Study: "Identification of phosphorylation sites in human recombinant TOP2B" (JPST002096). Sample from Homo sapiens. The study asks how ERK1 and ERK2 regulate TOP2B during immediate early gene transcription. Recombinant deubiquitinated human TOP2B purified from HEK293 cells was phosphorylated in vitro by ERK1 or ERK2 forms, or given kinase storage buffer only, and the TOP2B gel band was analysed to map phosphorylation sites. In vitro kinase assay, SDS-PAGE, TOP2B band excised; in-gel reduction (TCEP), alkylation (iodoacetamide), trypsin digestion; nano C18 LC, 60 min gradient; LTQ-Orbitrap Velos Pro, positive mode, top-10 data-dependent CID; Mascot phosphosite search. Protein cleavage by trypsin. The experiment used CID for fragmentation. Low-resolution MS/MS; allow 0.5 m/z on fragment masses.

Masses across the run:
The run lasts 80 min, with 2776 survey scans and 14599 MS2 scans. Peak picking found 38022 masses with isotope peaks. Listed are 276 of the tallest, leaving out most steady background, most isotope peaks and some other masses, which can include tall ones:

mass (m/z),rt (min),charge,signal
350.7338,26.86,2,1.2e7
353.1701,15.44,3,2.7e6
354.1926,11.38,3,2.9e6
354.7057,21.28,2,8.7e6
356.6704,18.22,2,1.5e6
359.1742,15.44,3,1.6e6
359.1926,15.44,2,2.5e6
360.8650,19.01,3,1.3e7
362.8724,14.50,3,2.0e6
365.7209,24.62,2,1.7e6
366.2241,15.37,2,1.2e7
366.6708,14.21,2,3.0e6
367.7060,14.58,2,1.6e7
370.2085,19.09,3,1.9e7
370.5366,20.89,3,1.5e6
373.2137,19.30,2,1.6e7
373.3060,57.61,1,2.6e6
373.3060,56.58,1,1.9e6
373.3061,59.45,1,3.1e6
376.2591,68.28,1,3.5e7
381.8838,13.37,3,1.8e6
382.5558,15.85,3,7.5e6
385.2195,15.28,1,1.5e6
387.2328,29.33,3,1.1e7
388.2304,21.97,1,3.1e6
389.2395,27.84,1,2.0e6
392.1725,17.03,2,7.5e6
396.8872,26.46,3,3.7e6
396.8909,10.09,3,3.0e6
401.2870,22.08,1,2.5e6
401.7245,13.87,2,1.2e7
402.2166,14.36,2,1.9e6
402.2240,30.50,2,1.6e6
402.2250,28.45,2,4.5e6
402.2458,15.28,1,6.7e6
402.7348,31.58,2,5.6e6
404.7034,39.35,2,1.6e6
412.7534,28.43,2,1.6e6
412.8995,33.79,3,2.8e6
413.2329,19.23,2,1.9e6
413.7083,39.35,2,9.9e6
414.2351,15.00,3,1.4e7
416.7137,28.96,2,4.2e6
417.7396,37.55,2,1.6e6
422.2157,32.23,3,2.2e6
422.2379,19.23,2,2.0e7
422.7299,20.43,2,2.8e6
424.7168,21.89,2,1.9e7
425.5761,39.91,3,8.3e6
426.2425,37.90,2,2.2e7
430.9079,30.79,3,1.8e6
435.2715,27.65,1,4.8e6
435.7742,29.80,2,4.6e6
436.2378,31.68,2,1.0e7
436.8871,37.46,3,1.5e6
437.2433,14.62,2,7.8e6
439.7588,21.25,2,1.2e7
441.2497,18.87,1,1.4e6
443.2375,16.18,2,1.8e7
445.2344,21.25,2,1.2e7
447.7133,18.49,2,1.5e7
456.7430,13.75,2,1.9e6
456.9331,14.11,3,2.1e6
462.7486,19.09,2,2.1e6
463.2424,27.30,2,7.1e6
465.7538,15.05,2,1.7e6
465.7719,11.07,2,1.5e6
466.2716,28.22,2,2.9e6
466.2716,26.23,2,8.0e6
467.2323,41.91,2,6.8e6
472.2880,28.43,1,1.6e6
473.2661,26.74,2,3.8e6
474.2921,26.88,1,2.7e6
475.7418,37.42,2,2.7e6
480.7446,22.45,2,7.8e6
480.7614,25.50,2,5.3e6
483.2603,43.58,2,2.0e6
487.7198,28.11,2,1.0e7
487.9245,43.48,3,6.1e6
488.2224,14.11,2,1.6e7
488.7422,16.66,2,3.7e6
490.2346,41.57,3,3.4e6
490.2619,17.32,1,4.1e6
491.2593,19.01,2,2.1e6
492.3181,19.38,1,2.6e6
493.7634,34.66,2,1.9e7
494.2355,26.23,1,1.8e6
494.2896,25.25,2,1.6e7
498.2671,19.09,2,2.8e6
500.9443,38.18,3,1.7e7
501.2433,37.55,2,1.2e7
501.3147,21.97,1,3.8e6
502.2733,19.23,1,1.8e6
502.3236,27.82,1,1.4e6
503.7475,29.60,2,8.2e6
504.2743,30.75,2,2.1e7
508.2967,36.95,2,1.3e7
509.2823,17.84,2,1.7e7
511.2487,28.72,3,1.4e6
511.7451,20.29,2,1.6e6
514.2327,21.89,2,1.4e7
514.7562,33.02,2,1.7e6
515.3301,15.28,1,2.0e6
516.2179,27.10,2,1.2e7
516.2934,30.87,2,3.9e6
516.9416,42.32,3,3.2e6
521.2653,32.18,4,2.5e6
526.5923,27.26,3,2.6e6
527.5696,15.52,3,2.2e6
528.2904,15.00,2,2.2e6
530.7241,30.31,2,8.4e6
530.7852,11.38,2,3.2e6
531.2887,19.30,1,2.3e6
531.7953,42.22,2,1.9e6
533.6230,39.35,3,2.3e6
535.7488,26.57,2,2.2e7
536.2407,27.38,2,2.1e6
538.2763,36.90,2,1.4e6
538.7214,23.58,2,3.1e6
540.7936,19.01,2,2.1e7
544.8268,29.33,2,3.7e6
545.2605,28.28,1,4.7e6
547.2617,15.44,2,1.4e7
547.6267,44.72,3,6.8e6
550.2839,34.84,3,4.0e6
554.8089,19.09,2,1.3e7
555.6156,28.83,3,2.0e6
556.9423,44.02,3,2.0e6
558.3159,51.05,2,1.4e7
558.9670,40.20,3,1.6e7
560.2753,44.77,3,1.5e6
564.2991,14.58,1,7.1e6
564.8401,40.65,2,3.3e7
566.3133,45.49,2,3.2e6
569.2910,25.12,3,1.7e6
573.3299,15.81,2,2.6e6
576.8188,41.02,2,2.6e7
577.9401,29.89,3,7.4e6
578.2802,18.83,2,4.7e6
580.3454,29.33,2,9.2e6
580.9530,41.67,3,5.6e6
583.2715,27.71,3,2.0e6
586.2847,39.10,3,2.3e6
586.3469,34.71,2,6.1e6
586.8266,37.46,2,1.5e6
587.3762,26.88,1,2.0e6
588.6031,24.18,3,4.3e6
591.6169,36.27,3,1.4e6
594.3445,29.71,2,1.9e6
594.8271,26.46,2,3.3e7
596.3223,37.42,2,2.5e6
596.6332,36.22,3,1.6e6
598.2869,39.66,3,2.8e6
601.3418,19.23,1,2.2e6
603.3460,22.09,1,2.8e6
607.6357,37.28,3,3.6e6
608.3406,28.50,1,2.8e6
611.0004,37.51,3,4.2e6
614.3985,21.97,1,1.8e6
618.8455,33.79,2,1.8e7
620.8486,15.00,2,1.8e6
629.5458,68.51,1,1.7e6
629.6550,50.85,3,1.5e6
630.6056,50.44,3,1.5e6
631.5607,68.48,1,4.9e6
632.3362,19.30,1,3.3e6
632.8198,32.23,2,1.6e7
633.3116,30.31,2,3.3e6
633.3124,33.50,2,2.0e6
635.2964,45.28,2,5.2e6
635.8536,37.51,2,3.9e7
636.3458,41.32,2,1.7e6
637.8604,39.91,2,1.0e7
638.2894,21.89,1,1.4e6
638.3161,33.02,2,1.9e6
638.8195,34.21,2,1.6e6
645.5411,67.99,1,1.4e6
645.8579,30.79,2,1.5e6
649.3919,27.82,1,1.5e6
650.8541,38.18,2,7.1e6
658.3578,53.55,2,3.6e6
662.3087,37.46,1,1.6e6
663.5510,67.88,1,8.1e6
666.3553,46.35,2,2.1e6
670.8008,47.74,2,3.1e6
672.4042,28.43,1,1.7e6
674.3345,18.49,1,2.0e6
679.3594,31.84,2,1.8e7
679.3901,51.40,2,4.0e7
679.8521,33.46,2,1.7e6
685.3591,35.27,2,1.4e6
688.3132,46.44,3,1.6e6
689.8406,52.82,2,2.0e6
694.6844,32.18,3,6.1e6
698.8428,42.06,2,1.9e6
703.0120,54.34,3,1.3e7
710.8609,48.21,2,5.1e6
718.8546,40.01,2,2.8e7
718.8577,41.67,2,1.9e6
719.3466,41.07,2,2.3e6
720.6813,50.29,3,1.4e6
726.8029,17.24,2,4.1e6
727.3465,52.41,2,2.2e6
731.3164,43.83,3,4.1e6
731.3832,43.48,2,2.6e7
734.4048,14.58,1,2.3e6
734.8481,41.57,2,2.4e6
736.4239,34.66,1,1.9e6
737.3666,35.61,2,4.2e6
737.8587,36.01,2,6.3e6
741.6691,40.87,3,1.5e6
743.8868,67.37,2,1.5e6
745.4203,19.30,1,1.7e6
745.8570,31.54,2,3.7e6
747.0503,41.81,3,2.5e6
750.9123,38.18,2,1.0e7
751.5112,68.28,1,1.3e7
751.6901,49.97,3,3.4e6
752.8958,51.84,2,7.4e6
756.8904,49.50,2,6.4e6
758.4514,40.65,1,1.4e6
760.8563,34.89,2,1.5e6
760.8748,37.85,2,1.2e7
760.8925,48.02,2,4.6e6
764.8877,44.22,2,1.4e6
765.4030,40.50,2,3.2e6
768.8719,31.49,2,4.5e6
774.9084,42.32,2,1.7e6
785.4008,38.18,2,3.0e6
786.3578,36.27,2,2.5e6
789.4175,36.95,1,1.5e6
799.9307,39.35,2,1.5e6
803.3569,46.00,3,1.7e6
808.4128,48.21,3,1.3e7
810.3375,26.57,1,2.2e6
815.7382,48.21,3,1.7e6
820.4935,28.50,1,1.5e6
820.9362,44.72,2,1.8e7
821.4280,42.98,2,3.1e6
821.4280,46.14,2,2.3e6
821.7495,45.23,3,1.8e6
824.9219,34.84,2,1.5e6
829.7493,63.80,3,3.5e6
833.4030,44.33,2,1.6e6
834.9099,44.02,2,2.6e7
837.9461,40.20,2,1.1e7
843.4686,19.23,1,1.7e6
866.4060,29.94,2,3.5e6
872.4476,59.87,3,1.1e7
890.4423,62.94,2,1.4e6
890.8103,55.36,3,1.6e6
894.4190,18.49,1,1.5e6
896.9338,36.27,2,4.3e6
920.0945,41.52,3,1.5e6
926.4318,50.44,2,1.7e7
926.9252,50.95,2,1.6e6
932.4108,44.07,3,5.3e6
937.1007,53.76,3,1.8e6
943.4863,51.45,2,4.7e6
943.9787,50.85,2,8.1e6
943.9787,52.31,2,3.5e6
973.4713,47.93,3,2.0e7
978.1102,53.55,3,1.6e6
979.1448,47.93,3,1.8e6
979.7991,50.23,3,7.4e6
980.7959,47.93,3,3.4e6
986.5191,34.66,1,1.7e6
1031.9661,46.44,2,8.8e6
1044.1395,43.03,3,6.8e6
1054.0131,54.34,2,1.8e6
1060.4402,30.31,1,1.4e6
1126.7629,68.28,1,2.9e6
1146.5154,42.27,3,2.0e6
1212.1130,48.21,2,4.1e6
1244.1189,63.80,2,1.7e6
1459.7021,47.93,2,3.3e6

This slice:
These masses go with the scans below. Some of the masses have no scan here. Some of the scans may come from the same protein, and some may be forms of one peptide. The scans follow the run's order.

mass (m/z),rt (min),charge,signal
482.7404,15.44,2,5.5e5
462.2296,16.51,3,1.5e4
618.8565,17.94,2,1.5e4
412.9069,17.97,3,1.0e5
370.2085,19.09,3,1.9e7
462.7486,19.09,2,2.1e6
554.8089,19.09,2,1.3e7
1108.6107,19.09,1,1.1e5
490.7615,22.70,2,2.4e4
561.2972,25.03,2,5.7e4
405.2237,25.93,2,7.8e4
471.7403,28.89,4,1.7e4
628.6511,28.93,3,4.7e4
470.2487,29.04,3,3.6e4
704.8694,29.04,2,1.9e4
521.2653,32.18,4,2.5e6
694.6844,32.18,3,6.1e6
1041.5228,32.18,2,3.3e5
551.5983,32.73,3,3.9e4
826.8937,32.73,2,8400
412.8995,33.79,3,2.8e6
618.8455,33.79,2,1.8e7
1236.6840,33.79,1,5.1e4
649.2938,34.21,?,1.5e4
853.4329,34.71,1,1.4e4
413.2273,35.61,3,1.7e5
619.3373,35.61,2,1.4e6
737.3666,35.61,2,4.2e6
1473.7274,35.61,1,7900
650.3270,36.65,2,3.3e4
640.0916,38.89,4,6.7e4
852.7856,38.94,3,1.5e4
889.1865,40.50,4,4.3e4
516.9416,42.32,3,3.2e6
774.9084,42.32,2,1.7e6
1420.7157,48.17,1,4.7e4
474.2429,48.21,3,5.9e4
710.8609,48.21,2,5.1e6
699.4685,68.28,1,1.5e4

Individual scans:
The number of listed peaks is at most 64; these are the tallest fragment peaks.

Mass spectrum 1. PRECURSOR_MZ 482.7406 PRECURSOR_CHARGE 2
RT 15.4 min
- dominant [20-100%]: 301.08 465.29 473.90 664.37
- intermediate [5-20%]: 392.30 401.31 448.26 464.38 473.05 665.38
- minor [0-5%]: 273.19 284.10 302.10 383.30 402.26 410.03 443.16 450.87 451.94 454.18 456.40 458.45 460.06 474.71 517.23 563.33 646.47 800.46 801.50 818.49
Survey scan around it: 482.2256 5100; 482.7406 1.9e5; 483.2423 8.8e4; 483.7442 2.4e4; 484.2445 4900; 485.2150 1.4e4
Annotation: y4 at 448.26 | y5 at 563.33 | y6 at 664.37 | y7^2 at 401.31 | b2 at 301.08 | b4 at 517.23 | b7 at 818.49 | y6-18 at 646.47 | y7-18^2 at 392.30 | b2-17 at 284.10 | b7-18 at 800.46 | a2 at 273.19 | p-18^2 at 473.90 | y6 13C at 665.38
Candidate peptides:
#1 YHTDTTVK, probability 0.99
Source protein: DNA topoisomerase 2-beta (TOP2B, Q02880) (or a close relative)

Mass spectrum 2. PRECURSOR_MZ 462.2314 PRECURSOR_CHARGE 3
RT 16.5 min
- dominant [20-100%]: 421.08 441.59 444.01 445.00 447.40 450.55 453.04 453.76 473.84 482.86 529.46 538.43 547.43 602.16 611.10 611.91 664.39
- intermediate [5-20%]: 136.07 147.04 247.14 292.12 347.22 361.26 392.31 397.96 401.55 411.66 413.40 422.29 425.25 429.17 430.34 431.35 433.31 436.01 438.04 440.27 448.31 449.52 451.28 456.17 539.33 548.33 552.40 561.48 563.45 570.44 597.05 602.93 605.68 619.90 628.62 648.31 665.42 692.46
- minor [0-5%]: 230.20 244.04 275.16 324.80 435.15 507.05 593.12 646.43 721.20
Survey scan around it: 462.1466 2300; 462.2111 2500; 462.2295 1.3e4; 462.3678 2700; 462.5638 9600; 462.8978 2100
Compared with scan 1, this peptide measures about 420.21 Da heavier. The peaks in common include that scan's y5, y6 and y7^2.
Annotation: y3 at 347.22 | y5 at 563.45 | y6 at 664.39 | y7^2 at 401.55 | y8^2 at 482.86 | y9^2 at 547.43 | b2 at 292.12 | b3 at 421.08 | b5^2 at 361.26 | b6^2 at 411.66 | b9^2 at 570.44 | b10^2 at 619.90 | y4-18 at 430.34 | y4-17 at 431.35 | b9-18^2 at 561.48 | y10^2 or b10-18^2 at 611.10 | y6 13C at 665.42
Candidate peptides:
#1 YKEYHTDTTVK, probability 0.99
Source protein: DNA topoisomerase 2-beta (TOP2B, Q02880)

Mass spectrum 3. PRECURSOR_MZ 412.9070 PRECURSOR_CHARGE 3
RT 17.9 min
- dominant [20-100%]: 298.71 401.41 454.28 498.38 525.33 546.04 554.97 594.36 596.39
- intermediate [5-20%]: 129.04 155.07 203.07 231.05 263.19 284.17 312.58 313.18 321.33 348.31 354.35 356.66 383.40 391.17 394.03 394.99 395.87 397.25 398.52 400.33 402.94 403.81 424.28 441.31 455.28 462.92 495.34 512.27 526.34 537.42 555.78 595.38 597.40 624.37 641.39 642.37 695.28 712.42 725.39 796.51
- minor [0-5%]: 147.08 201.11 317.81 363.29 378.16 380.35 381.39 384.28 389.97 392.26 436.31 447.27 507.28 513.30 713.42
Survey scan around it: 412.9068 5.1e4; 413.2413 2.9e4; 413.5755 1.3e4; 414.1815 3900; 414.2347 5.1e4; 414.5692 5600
Annotation: y1 at 147.08 | y2 at 284.17 | y3 at 397.25 | y4 at 454.28 | y5 at 525.33 | y5^2 at 263.19 | y6 at 596.39 | y6^2 at 298.71 | y7 at 725.39 | y7^2 at 363.29 | y8 at 796.51 | y9^2 at 462.92 | y10^2 at 498.38 | y11^2 at 554.97 | b3 at 313.18 | b4 at 441.31 | b5 at 512.27 | b6 at 641.39 | b6^2 at 321.33 | b7 at 712.42 | b7^2 at 356.66 | y1-18 at 129.04 | y4-18 at 436.31 | y5-18 at 507.28 | y7-18^2 at 354.35 | b4-17 at 424.28 | b5-17 at 495.34 | b6-17 at 624.37 | b11^2 or y11-18^2 at 546.04 | y4 13C at 455.28 | b5 13C at 513.30 | y5 13C at 526.34 | y6 13C at 597.40 | b6 13C at 642.37 | b7 13C at 713.42
Candidate peptides:
#1 KLAQAEAAGLHK, probability 0.99
Source protein: DNA topoisomerase 2-beta (TOP2B, Q02880)

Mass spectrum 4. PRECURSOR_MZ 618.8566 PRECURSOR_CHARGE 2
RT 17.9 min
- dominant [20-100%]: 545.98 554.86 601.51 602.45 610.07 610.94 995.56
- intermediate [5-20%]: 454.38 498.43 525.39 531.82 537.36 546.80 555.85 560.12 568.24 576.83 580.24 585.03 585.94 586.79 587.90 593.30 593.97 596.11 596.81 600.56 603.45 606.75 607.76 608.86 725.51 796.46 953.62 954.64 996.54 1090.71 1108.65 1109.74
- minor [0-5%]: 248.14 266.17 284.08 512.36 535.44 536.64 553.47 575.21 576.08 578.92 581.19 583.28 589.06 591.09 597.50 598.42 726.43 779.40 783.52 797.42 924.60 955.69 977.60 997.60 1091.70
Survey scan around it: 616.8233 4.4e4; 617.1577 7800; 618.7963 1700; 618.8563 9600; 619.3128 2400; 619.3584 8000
The same neutral mass as scan 3, at another charge and at about the same time. Shared peaks include that scan's b5, y2, y4, y5, y7, y8, y10^2 and y11^2.
Annotation: y2 at 284.08 | y4 at 454.38 | y5 at 525.39 | y7 at 725.51 | y8 at 796.46 | y9 at 924.60 | y10 at 995.56 | y10^2 at 498.43 | y11 at 1108.65 | y11^2 at 554.86 | b5 at 512.36 | b8 at 783.52 | b10 at 953.62 | y2-18 at 266.17 | y8-17 at 779.40 | y10-18 at 977.60 | b11^2 or y11-18^2 at 545.98 | p-18^2 at 610.07 | y7 13C at 726.43 | y8 13C at 797.42 | y10 13C at 996.54
Candidate peptides:
#1 KLAQAEAAGLHK, probability 0.99
Source protein: DNA topoisomerase 2-beta (TOP2B, Q02880)

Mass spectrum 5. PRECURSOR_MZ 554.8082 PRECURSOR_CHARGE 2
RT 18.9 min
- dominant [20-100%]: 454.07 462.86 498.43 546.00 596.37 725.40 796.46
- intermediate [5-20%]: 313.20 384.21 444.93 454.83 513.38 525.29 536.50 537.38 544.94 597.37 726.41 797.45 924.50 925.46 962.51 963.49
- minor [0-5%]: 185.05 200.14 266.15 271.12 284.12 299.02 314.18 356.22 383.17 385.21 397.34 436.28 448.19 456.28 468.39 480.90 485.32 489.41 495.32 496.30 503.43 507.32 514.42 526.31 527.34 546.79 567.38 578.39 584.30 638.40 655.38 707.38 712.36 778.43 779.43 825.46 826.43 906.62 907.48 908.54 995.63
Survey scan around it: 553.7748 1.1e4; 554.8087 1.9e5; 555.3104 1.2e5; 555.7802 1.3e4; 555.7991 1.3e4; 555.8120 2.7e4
Relative to scan 4, this peptide measures about 128.10 Da lighter. Shared peaks include scan 4's y2, y5, y7, y8, y9 and y10^2. Shifted by that mass: that scan's b5 to 384.21 (b4 here), b8 to 655.38 (b7 here), b10 to 825.46 (b9 here).
Annotation: y2 at 284.12 | y3 at 397.34 | y5 at 525.29 | y6 at 596.37 | y7 at 725.40 | y8 at 796.46 | y9 at 924.50 | y9^2 at 462.86 | y10^2 at 498.43 | b2 at 185.05 | b3 at 313.20 | b4 at 384.21 | b5 at 513.38 | b6 at 584.30 | b7 at 655.38 | b8 at 712.36 | b9 at 825.46 | b10 at 962.51 | y2-18 at 266.15 | y4-18 at 436.28 | y7-18 at 707.38 | y8-18 at 778.43 | y9-17 at 907.48 | b5-17 at 496.30 | p-18^2 at 546.00 | b4 13C at 385.21 | b5 13C at 514.42 | y5 13C at 526.31 | y6 13C at 597.37 | y7 13C at 726.41 | y8 13C at 797.45 | b9 13C at 826.43 | y9-17 13C at 908.54 | y9 13C at 925.46 | b10 13C at 963.49
Candidate peptides:
#1 LAQAEAAGLHK, probability 0.99
Source protein: DNA topoisomerase 2-beta (TOP2B, Q02880)

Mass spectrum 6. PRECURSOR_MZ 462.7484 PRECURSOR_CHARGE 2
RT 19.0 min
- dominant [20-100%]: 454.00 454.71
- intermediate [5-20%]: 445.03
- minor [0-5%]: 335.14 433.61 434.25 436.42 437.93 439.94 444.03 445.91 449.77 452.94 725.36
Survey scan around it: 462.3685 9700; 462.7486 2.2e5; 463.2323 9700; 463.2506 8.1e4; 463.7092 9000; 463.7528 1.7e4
Annotation: no assignments
Candidate peptides: unassigned

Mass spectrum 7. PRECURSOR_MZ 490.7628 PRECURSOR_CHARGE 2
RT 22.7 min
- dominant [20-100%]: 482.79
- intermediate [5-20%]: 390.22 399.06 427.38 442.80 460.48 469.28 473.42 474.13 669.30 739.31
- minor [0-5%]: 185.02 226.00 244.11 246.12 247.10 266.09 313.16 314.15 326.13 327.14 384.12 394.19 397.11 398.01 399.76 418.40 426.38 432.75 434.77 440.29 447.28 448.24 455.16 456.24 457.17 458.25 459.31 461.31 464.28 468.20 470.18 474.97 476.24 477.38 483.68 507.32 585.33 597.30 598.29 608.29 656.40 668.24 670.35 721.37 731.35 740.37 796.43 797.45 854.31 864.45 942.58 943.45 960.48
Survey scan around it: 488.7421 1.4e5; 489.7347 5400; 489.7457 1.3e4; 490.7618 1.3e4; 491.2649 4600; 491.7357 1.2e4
Against scan 5, the neutral mass is about 128.09 Da lighter. Recurring here: scan 5's b3 and b4. Moved by the same mass, divided by the ion's charge: that scan's y5 to 397.11 (y4 here), y6 to 468.20 (y5 here), y7 to 597.30 (y6 here), y8 to 668.24 (y7 here), y9^2 to 399.06 (y8^2 here).
Annotation: y3 at 326.13 | y4 at 397.11 | y5 at 468.20 | y6 at 597.30 | y7 at 668.24 | y8^2 at 399.06 | b3 at 313.16 | b4 at 384.12 | a9 at 797.45
Candidate peptides:
#1 LAQAEAAGLH, probability 0.80
#2 other, probability 0.20
Source protein: DNA topoisomerase 2-beta (TOP2B, Q02880), if the peptide is right

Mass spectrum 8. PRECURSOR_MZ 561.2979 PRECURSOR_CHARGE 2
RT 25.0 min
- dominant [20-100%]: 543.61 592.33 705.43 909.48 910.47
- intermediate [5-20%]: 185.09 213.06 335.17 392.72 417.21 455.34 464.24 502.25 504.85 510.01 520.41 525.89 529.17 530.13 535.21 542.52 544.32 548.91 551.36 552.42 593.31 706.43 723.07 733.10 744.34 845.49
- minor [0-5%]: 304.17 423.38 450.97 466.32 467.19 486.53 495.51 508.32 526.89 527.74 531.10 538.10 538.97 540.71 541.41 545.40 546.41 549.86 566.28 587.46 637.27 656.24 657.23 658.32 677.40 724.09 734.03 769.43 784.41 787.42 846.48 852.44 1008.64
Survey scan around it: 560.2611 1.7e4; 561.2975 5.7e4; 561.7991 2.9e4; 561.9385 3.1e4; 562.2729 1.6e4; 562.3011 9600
Annotation: y3 at 335.17 | y4 at 464.24 | y5 at 535.21 | y6 at 592.33 | y7 at 705.43 | y8 at 852.44 | y9 at 909.48 | y9^2 at 455.34 | y10^2 at 504.85 | b2 at 213.06 | b4 at 417.21 | b5 at 530.13 | b6 at 587.46 | b7 at 658.32 | b8 at 787.42 | b8-18 at 769.43 | a2 at 185.09 | a5 at 502.25 | b5 13C at 531.10 | y6 13C at 593.31 | y7 13C at 706.43 | y9 13C at 910.47
Candidate peptides:
#1 LVGM[+15.9949]LGAESTK, probability 0.99
Source protein: DNA topoisomerase 2-beta (TOP2B, Q02880)

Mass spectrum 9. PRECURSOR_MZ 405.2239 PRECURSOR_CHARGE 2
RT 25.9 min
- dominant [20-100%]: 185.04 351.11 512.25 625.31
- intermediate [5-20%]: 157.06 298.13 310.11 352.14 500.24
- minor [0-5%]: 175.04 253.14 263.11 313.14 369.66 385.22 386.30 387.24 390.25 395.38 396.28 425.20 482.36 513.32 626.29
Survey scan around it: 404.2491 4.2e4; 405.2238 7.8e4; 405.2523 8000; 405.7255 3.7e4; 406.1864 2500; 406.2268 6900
Annotation: y2 at 310.11 | y3 at 425.20 | y4 at 512.25 | y5 at 625.31 | y5^2 at 313.14 | b2 at 185.04 | b3 at 298.13 | b4 at 385.22 | b5 at 500.24 | a2 at 157.06 | p-18^2 at 396.28 | y4 13C at 513.32 | y5 13C at 626.29
Candidate peptides:
#1 ALISDYK, probability 0.99
Source protein: DNA topoisomerase 2-beta (TOP2B, Q02880)

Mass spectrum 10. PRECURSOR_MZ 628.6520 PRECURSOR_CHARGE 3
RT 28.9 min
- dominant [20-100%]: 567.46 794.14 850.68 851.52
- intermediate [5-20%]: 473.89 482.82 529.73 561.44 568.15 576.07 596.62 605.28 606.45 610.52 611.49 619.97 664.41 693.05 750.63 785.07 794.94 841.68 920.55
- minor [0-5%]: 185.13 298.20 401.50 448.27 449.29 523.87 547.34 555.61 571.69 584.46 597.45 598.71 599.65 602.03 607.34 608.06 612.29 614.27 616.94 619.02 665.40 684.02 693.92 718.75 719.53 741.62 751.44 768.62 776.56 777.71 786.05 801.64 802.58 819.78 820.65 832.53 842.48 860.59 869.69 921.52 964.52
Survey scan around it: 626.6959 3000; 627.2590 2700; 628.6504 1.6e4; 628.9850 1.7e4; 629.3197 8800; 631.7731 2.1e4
Compared with scan 2, the neutral mass is about 499.26 Da heavier. Recurring here: scan 2's y6 and y8^2. Shifted by that mass: that scan's b3 to 920.55 (b8 here).
Annotation: y4 at 448.27 | y6 at 664.41 | y8 at 964.52 | y8^2 at 482.82 | y10^2 at 611.49 | y11^2 at 693.05 | y12^2 at 750.63 | y13^2 at 794.14 | y14^2 at 850.68 | y14^3 at 567.46 | y15^3 at 605.28 | b2 at 185.13 | b3 at 298.20 | b8 at 920.55 | y13-18^2 at 785.07 | y14-18^2 at 841.68 | y14-18^3 at 561.44 | y4 13C at 449.29 | y6 13C at 665.40 | b8 13C at 921.52
Candidate peptides:
#1 ALISDYKEYHTDTTVK, probability 0.99
Source protein: DNA topoisomerase 2-beta (TOP2B, Q02880)

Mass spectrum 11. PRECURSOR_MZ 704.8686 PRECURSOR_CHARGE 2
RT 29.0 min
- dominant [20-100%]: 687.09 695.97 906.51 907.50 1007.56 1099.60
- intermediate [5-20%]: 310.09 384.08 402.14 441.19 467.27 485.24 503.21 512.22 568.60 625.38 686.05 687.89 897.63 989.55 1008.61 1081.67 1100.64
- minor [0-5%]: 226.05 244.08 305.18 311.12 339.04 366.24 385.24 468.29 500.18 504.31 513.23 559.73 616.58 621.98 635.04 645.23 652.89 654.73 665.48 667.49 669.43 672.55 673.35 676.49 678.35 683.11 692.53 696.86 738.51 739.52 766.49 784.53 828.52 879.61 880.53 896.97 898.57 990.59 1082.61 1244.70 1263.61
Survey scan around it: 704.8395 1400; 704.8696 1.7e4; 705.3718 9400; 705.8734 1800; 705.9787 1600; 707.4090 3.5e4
Relative to scan 9, the neutral mass is about 599.29 Da heavier. The peaks in common include scan 9's y2, y4 and y5. Shifted by that mass: scan 9's b2 to 784.53 (b8 here), b3 to 897.63 (b9 here), b5 to 1099.60 (b11 here).
Annotation: y2 at 310.09 | y4 at 512.22 | y5 at 625.38 | y6 at 738.51 | y8 at 906.51 | y9 at 1007.56 | y10^2 at 568.60 | y12^2 at 676.49 | b4 at 402.14 | b5 at 503.21 | b8 at 784.53 | b9 at 897.63 | b11 at 1099.60 | y9-18 at 989.55 | b5-18 at 485.24 | b8-18 at 766.49 | b9-18 at 879.61 | b11-18 at 1081.67 | b12-18 at 1244.70 | p-18^2 at 695.97 | y4 13C at 513.23 | b9 13C at 898.57 | y8 13C at 907.50 | y9 13C at 1008.61 | b11 13C at 1100.64
Candidate peptides:
#1 GTDKTPALISDYK, probability 0.99
Source protein: DNA topoisomerase 2-beta (TOP2B, Q02880)

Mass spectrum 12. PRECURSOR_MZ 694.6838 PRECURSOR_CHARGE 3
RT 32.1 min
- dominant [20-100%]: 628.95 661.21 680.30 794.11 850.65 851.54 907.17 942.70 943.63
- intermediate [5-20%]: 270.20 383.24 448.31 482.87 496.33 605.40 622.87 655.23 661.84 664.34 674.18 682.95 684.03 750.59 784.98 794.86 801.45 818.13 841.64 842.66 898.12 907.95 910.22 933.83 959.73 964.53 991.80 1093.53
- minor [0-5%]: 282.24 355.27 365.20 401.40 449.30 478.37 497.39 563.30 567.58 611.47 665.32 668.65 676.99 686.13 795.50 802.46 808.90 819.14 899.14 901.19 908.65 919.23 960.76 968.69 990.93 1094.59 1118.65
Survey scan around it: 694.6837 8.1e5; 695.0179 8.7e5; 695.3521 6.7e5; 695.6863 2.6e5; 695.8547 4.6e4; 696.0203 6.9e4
Against scan 10, this peptide measures about 198.10 Da heavier. Shared peaks include scan 10's y4, y6, y8, y8^2, y10^2, y12^2, y13^2 and y14^2. Shifted by that mass: that scan's b2 to 383.24 (b4 here), b3 to 496.33 (b5 here), b8 to 1118.65 (b10 here).
Annotation: y4 at 448.31 | y5 at 563.30 | y5^2 at 282.24 | y6 at 664.34 | y7 at 801.45 | y8 at 964.53 | y8^2 at 482.87 | y9 at 1093.53 | y10^2 at 611.47 | y12^2 at 750.59 | y13^2 at 794.11 | y14^2 at 850.65 | y15^2 at 907.17 | y16^2 at 942.70 | y16^3 at 628.95 | y17^2 at 990.93 | y17^3 at 661.21 | b3 at 270.20 | b4 at 383.24 | b5 at 496.33 | b10 at 1118.65 | b14^2 at 818.13 | b17^2 at 968.69 | y13-18^2 at 784.98 | y14-18^2 at 841.64 | b5-18 at 478.37 | b7-18 at 680.30 | a4 at 355.27 | y4 13C at 449.30 | b5 13C at 497.39 | y6 13C at 665.32 | y7 13C at 802.46 | y9 13C at 1094.59
Candidate peptides:
#1 TPALISDYKEYHTDTTVK, probability 0.99
Source protein: DNA topoisomerase 2-beta (TOP2B, Q02880)

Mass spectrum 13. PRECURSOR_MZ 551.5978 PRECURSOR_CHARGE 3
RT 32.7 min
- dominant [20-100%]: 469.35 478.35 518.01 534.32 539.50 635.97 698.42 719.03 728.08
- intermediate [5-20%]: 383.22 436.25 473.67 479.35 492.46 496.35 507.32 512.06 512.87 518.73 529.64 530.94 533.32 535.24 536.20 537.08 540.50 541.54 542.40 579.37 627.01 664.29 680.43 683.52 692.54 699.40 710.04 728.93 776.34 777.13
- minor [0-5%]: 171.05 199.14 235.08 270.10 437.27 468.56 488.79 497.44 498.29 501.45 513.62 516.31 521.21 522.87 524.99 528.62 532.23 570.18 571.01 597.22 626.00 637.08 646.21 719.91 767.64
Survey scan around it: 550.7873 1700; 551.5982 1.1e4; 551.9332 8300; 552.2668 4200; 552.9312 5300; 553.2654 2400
Against scan 12, this peptide measures about 429.26 Da lighter. The peaks in common include scan 12's b3, b4 and b5. Shifted by that mass, divided by the ion's charge: scan 12's y6 to 235.08 (y2 here), y9 to 664.29 (y5 here), y13^2 to 579.37 (y9^2 here), y14^2 to 635.97 (y10^2 here), y15^2 to 692.54 (y11^2 here).
Annotation: y2 at 235.08 | y5 at 664.29 | y7^2 at 478.35 | y9^2 at 579.37 | y10^2 at 635.97 | y11^2 at 692.54 | y12^2 at 728.08 | y13^2 at 776.34 | y13^3 at 518.01 | b2 at 199.14 | b3 at 270.10 | b4 at 383.22 | b5 at 496.35 | b7 at 698.42 | b12^2 at 710.04 | b13^3 at 507.32 | y5-18 at 646.21 | y7-18^2 at 469.35 | y10-18^2 at 627.01 | y11-18^2 at 683.52 | y12-18^2 at 719.03 | b5 13C at 497.44 | b7 13C at 699.40
Candidate peptides:
#1 TPALISDYKEYHTD, probability 0.99
Source protein: DNA topoisomerase 2-beta (TOP2B, Q02880)

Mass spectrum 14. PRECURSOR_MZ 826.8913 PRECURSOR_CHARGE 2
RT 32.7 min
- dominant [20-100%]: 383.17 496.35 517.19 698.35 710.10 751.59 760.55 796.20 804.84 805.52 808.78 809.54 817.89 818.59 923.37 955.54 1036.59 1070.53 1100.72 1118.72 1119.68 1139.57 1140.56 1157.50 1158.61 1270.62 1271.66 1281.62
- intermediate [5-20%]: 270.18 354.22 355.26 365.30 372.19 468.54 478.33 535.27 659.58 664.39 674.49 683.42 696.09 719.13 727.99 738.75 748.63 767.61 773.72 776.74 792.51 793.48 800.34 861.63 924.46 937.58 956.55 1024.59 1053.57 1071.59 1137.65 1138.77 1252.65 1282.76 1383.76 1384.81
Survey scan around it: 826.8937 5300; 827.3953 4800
Same neutral mass as scan 13, at another charge and at about the same time. The peaks in common include that scan's b3, b4, b5, b7, b12^2, y5, y12^2 and y13^2.
Annotation: y3 at 372.19 | y4 at 535.27 | y5 at 664.39 | y6 at 792.51 | y7 at 955.54 | y8 at 1070.53 | y9 at 1157.50 | y10 at 1270.62 | y11 at 1383.76 | y12^2 at 727.99 | y13^2 at 776.74 | b3 at 270.18 | b4 at 383.17 | b5 at 496.35 | b7 at 698.35 | b8 at 861.63 | b10 at 1118.72 | b11 at 1281.62 | b12^2 at 710.10 | b13^2 at 760.55 | y3-18 at 354.22 | y4-18 at 517.19 | y10-18 at 1252.65 | b4-18 at 365.30 | b10-18 at 1100.72 | a4 at 355.26 | b5-18 or y7^2 at 478.33 | p-18^2 at 817.89 | y7 13C at 956.55 | y8 13C at 1071.59 | b10 13C at 1119.68 | y9 13C at 1158.61 | y10 13C at 1271.66 | b11 13C at 1282.76 | y11 13C at 1384.81
Candidate peptides:
#1 TPALISDYKEYHTD, probability 0.99
Source protein: DNA topoisomerase 2-beta (TOP2B, Q02880)

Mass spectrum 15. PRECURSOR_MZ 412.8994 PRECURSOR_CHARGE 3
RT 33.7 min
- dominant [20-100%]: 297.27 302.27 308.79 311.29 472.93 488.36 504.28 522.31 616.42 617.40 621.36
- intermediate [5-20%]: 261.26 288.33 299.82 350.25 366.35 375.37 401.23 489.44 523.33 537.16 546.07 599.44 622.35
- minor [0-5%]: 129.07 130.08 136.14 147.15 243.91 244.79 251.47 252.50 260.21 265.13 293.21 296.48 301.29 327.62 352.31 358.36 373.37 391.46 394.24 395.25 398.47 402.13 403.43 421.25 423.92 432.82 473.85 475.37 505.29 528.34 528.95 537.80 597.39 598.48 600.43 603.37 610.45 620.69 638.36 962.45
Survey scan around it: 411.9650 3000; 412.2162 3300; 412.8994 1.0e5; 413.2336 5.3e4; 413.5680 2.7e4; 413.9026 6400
Annotation: y1 at 147.15 | y2 at 260.21 | y3 at 373.37 | y4 at 488.36 | y5 at 616.42 | y5^2 at 308.79 | y6^2 at 358.36 | b3 at 421.25 | b4 at 522.31 | b5 at 621.36 | b5^2 at 311.29 | b6^2 at 375.37 | b7^2 at 432.82 | y1-18 at 129.07 | y5-18^2 at 299.82 | b4-18 at 504.28 | b5-18 at 603.37 | b5-18^2 at 302.27 | b6-18^2 at 366.35 | b4 13C at 523.33 | y5 13C at 617.40 | b5 13C at 622.35
Candidate peptides:
#1 KYETVQDILK, probability 0.99
Source protein: DNA topoisomerase 2-beta (TOP2B, Q02880)

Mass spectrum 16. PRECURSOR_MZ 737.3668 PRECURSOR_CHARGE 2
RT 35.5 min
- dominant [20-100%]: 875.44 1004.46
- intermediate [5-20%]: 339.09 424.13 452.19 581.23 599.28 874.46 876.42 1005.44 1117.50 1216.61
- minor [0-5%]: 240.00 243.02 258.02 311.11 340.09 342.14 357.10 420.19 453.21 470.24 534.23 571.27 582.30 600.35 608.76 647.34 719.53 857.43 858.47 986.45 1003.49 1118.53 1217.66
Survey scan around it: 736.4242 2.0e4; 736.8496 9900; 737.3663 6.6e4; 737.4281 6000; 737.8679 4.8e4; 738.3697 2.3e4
Annotation: y4 at 420.19 | y5 at 534.23 | y8 at 875.44 | y9 at 1004.46 | y10 at 1117.50 | y11 at 1216.61 | b3 at 357.10 | b4 at 470.24 | b5 at 599.28 | y8-18 at 857.43 | y8-17 at 858.47 | y9-18 at 986.45 | b2-18 at 240.00 | b3-18 at 339.09 | b4-18 at 452.19 | b5-18 at 581.23 | b5 13C at 600.35 | y8 13C at 876.42 | y9 13C at 1005.44 | y10 13C at 1118.53 | y11 13C at 1217.66
Candidate peptides:
#1 EQVLEPMLNGTDK, probability 0.99
Source protein: DNA topoisomerase 2-beta (TOP2B, Q02880)

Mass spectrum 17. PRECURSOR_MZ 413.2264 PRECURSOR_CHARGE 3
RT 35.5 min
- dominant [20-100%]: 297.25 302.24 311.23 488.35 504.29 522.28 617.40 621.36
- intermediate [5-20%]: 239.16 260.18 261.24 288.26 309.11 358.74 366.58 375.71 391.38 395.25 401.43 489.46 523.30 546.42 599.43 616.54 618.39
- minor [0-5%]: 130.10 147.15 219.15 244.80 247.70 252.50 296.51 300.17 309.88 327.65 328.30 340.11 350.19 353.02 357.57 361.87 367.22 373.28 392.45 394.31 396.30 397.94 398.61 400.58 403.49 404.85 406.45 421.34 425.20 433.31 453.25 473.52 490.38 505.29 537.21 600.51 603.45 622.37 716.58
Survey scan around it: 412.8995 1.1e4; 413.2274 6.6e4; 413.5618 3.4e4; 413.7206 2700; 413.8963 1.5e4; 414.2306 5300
Compared with scan 15, the neutral mass is about 0.98 Da heavier. Shared peaks include that scan's b6^2, b7^2, y1, y2, y3, y4, y5^2 and y6^2.
Annotation: y1 at 147.15 | y2 at 260.18 | y3 at 373.28 | y4 at 488.35 | y5 at 617.40 | y5^2 at 309.11 | y6 at 716.58 | y6^2 at 358.74 | b3 at 421.34 | b4 at 522.28 | b5 at 621.36 | b5^2 at 311.23 | b6^2 at 375.71 | b7^2 at 433.31 | b4-18 at 504.29 | b5-18^2 at 302.24 | y4 13C at 489.46 | b4 13C at 523.30 | y5 13C at 618.39 | b5 13C at 622.37
Candidate peptides:
#1 KYETVQ[+0.9840]DILK, probability 0.99
Source protein: DNA topoisomerase 2-beta (TOP2B, Q02880)

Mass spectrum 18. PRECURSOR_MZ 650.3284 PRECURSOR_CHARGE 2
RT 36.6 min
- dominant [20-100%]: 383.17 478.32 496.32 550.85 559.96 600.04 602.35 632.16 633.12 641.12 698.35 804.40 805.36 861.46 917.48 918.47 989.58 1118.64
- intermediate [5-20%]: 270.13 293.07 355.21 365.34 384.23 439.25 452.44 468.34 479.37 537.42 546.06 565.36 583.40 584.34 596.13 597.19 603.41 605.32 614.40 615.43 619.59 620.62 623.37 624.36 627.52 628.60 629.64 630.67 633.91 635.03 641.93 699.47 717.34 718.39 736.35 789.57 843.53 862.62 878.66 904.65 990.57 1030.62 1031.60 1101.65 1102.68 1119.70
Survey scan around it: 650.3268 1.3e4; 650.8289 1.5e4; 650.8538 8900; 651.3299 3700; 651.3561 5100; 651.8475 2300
Relative to scan 14, the neutral mass is about 353.13 Da lighter. Shared peaks include scan 14's b3, b4, b5, b7, b8 and b10. Moved by the same mass: that scan's y6 to 439.25 (y3 here), y7 to 602.35 (y4 here), y8 to 717.34 (y5 here), y9 to 804.40 (y6 here), y10 to 917.48 (y7 here).
Annotation: y3 at 439.25 | y4 at 602.35 | y5 at 717.34 | y6 at 804.40 | y7 at 917.48 | y8 at 1030.62 | y9 at 1101.65 | y10^2 at 600.04 | b3 at 270.13 | b4 at 383.17 | b5 at 496.32 | b6 at 583.40 | b7 at 698.35 | b8 at 861.46 | b9 at 989.58 | b10 at 1118.64 | b10^2 at 559.96 | b4-18 at 365.34 | b5-18 at 478.32 | b6-18 at 565.36 | b8-18 at 843.53 | a4 at 355.21 | a5 at 468.34 | p-18^2 at 641.12 | b4 13C at 384.23 | y4 13C at 603.41 | y5 13C at 718.39 | y6 13C at 805.36 | b8 13C at 862.62 | y7 13C at 918.47 | b9 13C at 990.57 | y8 13C at 1031.60 | y9 13C at 1102.68 | b10 13C at 1119.70
Candidate peptides:
#1 TPALISDYKEY, probability 0.99
Source protein: DNA topoisomerase 2-beta (TOP2B, Q02880)

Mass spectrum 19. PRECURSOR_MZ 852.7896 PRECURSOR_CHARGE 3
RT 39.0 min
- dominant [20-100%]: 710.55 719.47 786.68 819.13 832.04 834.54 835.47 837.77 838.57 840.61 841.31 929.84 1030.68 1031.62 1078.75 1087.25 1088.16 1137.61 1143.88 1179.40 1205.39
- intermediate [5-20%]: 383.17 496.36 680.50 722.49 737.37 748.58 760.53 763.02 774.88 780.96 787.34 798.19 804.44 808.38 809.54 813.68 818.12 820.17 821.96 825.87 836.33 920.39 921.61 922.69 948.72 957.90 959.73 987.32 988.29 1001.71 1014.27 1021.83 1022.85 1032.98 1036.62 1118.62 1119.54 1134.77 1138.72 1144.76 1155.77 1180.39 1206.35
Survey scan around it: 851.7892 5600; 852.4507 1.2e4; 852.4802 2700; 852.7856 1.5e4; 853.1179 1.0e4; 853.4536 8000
Annotation: y8 at 921.61 | y9 at 1036.62 | y10 at 1137.61 | y15^2 at 929.84 | y16^2 at 987.32 | y17^2 at 1030.68 | y18^2 at 1087.25 | y19^2 at 1143.88 | y20^2 at 1179.40 | y21^3 at 819.13 | b4 at 383.17 | b5 at 496.36 | b10 at 1118.62 | b13^2 at 760.53 | b14^2 at 818.12 | b20^2 at 1155.77 | b21^2 at 1205.39 | y6 or y12^2 at 719.47 | y8 13C at 922.69 | y10 13C at 1138.72
Candidate peptides:
#1 TPALISDYKEYHTDTTVKFVVK selected as M+1, probability 0.99
Source protein: DNA topoisomerase 2-beta (TOP2B, Q02880)

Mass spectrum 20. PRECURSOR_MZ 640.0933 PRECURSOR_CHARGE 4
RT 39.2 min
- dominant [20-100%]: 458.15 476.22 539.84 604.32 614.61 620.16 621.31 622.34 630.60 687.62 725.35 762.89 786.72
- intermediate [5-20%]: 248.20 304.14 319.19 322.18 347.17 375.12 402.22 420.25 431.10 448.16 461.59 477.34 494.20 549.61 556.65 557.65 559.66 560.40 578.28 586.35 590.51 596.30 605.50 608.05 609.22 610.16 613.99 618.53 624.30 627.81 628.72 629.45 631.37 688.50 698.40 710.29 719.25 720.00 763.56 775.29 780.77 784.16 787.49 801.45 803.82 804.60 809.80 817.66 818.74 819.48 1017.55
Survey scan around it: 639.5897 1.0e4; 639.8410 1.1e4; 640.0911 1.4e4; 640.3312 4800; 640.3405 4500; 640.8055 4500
Annotation: y8^2 at 461.59 | y13^2 at 784.16 | y17^3 at 687.62 | y18^3 at 725.35 | y19^3 at 762.89 | y20^3 at 786.72 | b7 at 698.40 | y15^3 or y5 at 620.16
Candidate peptides:
#1 TPALISDYKEYHTDTTVKFVVK selected as M+2, probability 0.99
Source protein: DNA topoisomerase 2-beta (TOP2B, Q02880)

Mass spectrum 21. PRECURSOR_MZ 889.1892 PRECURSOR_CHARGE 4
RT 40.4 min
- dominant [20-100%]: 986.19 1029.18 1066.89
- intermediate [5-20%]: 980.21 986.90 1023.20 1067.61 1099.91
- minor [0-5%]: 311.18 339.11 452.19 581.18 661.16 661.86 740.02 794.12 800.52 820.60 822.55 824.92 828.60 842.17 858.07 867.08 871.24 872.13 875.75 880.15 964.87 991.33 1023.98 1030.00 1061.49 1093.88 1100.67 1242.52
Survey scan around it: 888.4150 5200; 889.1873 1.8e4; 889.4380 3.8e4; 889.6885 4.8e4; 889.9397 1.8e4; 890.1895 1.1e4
Annotation: y17^2 at 991.33 | y22^2 at 1242.52 | y22^3 at 828.60 | y23^3 at 867.08 | y26^3 at 986.19 | y27^3 at 1029.18 | y28^3 at 1066.89 | y29^3 at 1099.91 | b3-18 at 339.11 | b4-18 at 452.19 | y27-18^3 or y27-17^3 at 1023.20
Candidate peptides:
#1 EQVLEPM[+15.9949]LN[+0.9840]GTDKTPALISDYKEYHTDTTVK, probability 0.45
#2 EQVLEPM[+15.9949]LNGTDKTPALISDYKEYHTDTTVK selected as M+1, probability 0.10
#3 other, probability 0.45
The extra dalton could be deamidation or an isotope peak.
Source protein: DNA topoisomerase 2-beta (TOP2B, Q02880), if the peptide is right

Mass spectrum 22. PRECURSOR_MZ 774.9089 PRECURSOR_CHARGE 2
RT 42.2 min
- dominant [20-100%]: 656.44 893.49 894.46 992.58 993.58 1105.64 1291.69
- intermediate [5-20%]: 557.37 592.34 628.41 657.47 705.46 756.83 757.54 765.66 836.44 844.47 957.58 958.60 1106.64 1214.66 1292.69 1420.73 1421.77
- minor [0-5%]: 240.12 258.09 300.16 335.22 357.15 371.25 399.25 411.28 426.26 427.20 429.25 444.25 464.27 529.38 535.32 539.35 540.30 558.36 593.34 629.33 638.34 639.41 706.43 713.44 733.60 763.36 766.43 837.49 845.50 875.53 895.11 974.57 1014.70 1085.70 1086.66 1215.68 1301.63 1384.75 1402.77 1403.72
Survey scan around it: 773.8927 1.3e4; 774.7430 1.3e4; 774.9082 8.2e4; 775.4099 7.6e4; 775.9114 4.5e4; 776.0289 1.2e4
Compared with scan 8, the neutral mass is about 427.22 Da heavier. The peaks in common include that scan's y3, y4, y5, y6 and y7. Moved by the same mass: scan 8's b4 to 844.47 (b7 here), b5 to 957.58 (b8 here), b6 to 1014.70 (b9 here), b7 to 1085.70 (b10 here), b8 to 1214.66 (b11 here).
Annotation: y3 at 335.22 | y4 at 464.27 | y5 at 535.32 | y6 at 592.34 | y7 at 705.46 | y8 at 836.44 | y9 at 893.49 | y10 at 992.58 | y11 at 1105.64 | y12 at 1291.69 | y13 at 1420.73 | b2 at 258.09 | b3 at 444.25 | b4 at 557.37 | b5 at 656.44 | b6 at 713.44 | b7 at 844.47 | b8 at 957.58 | b9 at 1014.70 | b10 at 1085.70 | b11 at 1214.66 | b12 at 1301.63 | y9-18 at 875.53 | y10-18 at 974.57 | b2-18 at 240.12 | b3-18 at 426.26 | b3-17 at 427.20 | b4-18 at 539.35 | b4-17 at 540.30 | b5-18 at 638.34 | b13-18 at 1384.75 | a4 at 529.38 | a5 at 628.41 | b4 13C at 558.36 | y6 13C at 593.34 | b5 13C at 657.47 | y7 13C at 706.43 | y8 13C at 837.49 | b7 13C at 845.50 | y9 13C at 894.46 | b8 13C at 958.60 | y10 13C at 993.58 | b10 13C at 1086.66 | y11 13C at 1106.64 | b11 13C at 1215.68 | y12 13C at 1292.69 | y13 13C at 1421.77
Candidate peptides:
#1 KEWLVGMLGAESTK, probability 0.99
Source protein: DNA topoisomerase 2-beta (TOP2B, Q02880)

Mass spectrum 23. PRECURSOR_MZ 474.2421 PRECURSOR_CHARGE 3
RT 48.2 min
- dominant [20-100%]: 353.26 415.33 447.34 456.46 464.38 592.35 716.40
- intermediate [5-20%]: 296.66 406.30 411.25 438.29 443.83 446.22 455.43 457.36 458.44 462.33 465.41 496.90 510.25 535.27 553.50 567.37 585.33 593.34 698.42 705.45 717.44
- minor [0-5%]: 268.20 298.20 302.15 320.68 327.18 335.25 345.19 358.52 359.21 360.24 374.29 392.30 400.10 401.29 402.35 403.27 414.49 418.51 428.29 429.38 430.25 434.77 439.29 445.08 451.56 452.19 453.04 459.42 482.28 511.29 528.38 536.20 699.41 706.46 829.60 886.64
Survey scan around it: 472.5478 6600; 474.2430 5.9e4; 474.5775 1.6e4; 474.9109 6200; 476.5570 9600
Against scan 22, the neutral mass is about 128.10 Da lighter. The peaks in common include scan 22's y3, y4, y5, y6 and y7. Moved by the same mass: that scan's b4 to 429.38 (b3 here), b5 to 528.38 (b4 here), b6 to 585.33 (b5 here), b7 to 716.40 (b6 here), b8 to 829.60 (b7 here).
Annotation: y3 at 335.25 | y4 at 464.38 | y5 at 535.27 | y6 at 592.35 | y6^2 at 296.66 | y7 at 705.45 | y7^2 at 353.26 | y9^2 at 447.34 | y10^2 at 496.90 | y11^2 at 553.50 | b3 at 429.38 | b4 at 528.38 | b5 at 585.33 | b6 at 716.40 | b7 at 829.60 | b7^2 at 415.33 | b8^2 at 443.83 | b3-18 at 411.25 | b4-18 at 510.25 | b5-18 at 567.37 | b6-18 at 698.42 | b7-18^2 at 406.30 | a3 at 401.29 | b4-18 13C at 511.29 | y5 13C at 536.20 | y6 13C at 593.34 | b6-18 13C at 699.41 | y7 13C at 706.46 | b6 13C at 717.44
Candidate peptides:
#1 EWLVGMLGAESTK, probability 0.99
Source protein: DNA topoisomerase 2-beta (TOP2B, Q02880)

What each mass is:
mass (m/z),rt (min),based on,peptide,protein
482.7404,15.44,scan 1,YHTDTTVK,TOP2B (or a close relative)
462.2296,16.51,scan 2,YKEYHTDTTVK,TOP2B
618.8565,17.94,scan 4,KLAQAEAAGLHK,TOP2B
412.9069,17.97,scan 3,KLAQAEAAGLHK,TOP2B
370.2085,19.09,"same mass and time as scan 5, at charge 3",LAQAEAAGLHK,TOP2B
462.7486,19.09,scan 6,unknown,-
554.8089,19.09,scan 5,LAQAEAAGLHK,TOP2B
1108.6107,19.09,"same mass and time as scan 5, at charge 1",LAQAEAAGLHK,TOP2B
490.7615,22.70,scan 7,LAQAEAAGLH (uncertain),"TOP2B, if the peptide is right"
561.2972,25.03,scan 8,LVGM[+15.9949]LGAESTK,TOP2B
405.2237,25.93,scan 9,ALISDYK,TOP2B
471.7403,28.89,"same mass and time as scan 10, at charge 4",ALISDYKEYHTDTTVK,TOP2B
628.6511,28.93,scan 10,ALISDYKEYHTDTTVK,TOP2B
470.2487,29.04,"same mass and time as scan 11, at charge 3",GTDKTPALISDYK,TOP2B
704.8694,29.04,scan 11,GTDKTPALISDYK,TOP2B
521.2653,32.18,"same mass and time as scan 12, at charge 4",TPALISDYKEYHTDTTVK,TOP2B
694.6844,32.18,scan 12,TPALISDYKEYHTDTTVK,TOP2B
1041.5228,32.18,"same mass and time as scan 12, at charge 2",TPALISDYKEYHTDTTVK,TOP2B
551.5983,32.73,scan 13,TPALISDYKEYHTD,TOP2B
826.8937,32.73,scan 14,TPALISDYKEYHTD,TOP2B
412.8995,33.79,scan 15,KYETVQDILK,TOP2B
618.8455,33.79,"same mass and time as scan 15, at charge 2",KYETVQDILK,TOP2B
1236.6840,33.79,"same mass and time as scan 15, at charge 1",KYETVQDILK,TOP2B
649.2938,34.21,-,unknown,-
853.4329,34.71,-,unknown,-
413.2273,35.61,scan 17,KYETVQ[+0.9840]DILK,TOP2B
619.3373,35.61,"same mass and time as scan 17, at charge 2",KYETVQ[+0.9840]DILK,TOP2B
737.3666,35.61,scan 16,EQVLEPMLNGTDK,TOP2B
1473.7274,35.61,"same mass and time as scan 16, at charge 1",EQVLEPMLNGTDK,TOP2B
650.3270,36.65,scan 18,TPALISDYKEY,TOP2B
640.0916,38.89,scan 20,TPALISDYKEYHTDTTVKFVVK selected as M+2,TOP2B
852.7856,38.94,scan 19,TPALISDYKEYHTDTTVKFVVK selected as M+1,TOP2B
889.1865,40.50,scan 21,EQVLEPM[+15.9949]LN[+0.9840]GTDKTPALISDYKEYHTDTTVK (only a guess),"TOP2B, if the peptide is right"
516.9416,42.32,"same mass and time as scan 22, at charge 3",KEWLVGMLGAESTK,TOP2B
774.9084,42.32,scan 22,KEWLVGMLGAESTK,TOP2B
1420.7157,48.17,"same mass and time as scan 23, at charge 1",EWLVGMLGAESTK,TOP2B
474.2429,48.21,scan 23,EWLVGMLGAESTK,TOP2B
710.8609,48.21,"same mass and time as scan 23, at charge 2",EWLVGMLGAESTK,TOP2B
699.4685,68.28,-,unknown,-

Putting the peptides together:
- Scans 1, 2, 3, 4, 5, 8, 9, 10, 11, 12, 13, 14, 15, 16, 17, 18, 19, 20, 22 and 23: 16 peptides of DNA topoisomerase 2-beta (TOP2B, Q02880). These scans cover residues 958-992, 997-1008, 1032-1041 and 1055-1068 of its 1626 residues. 1 of the peptides could also come from a close relative. Scans 7 and 21 may belong here too.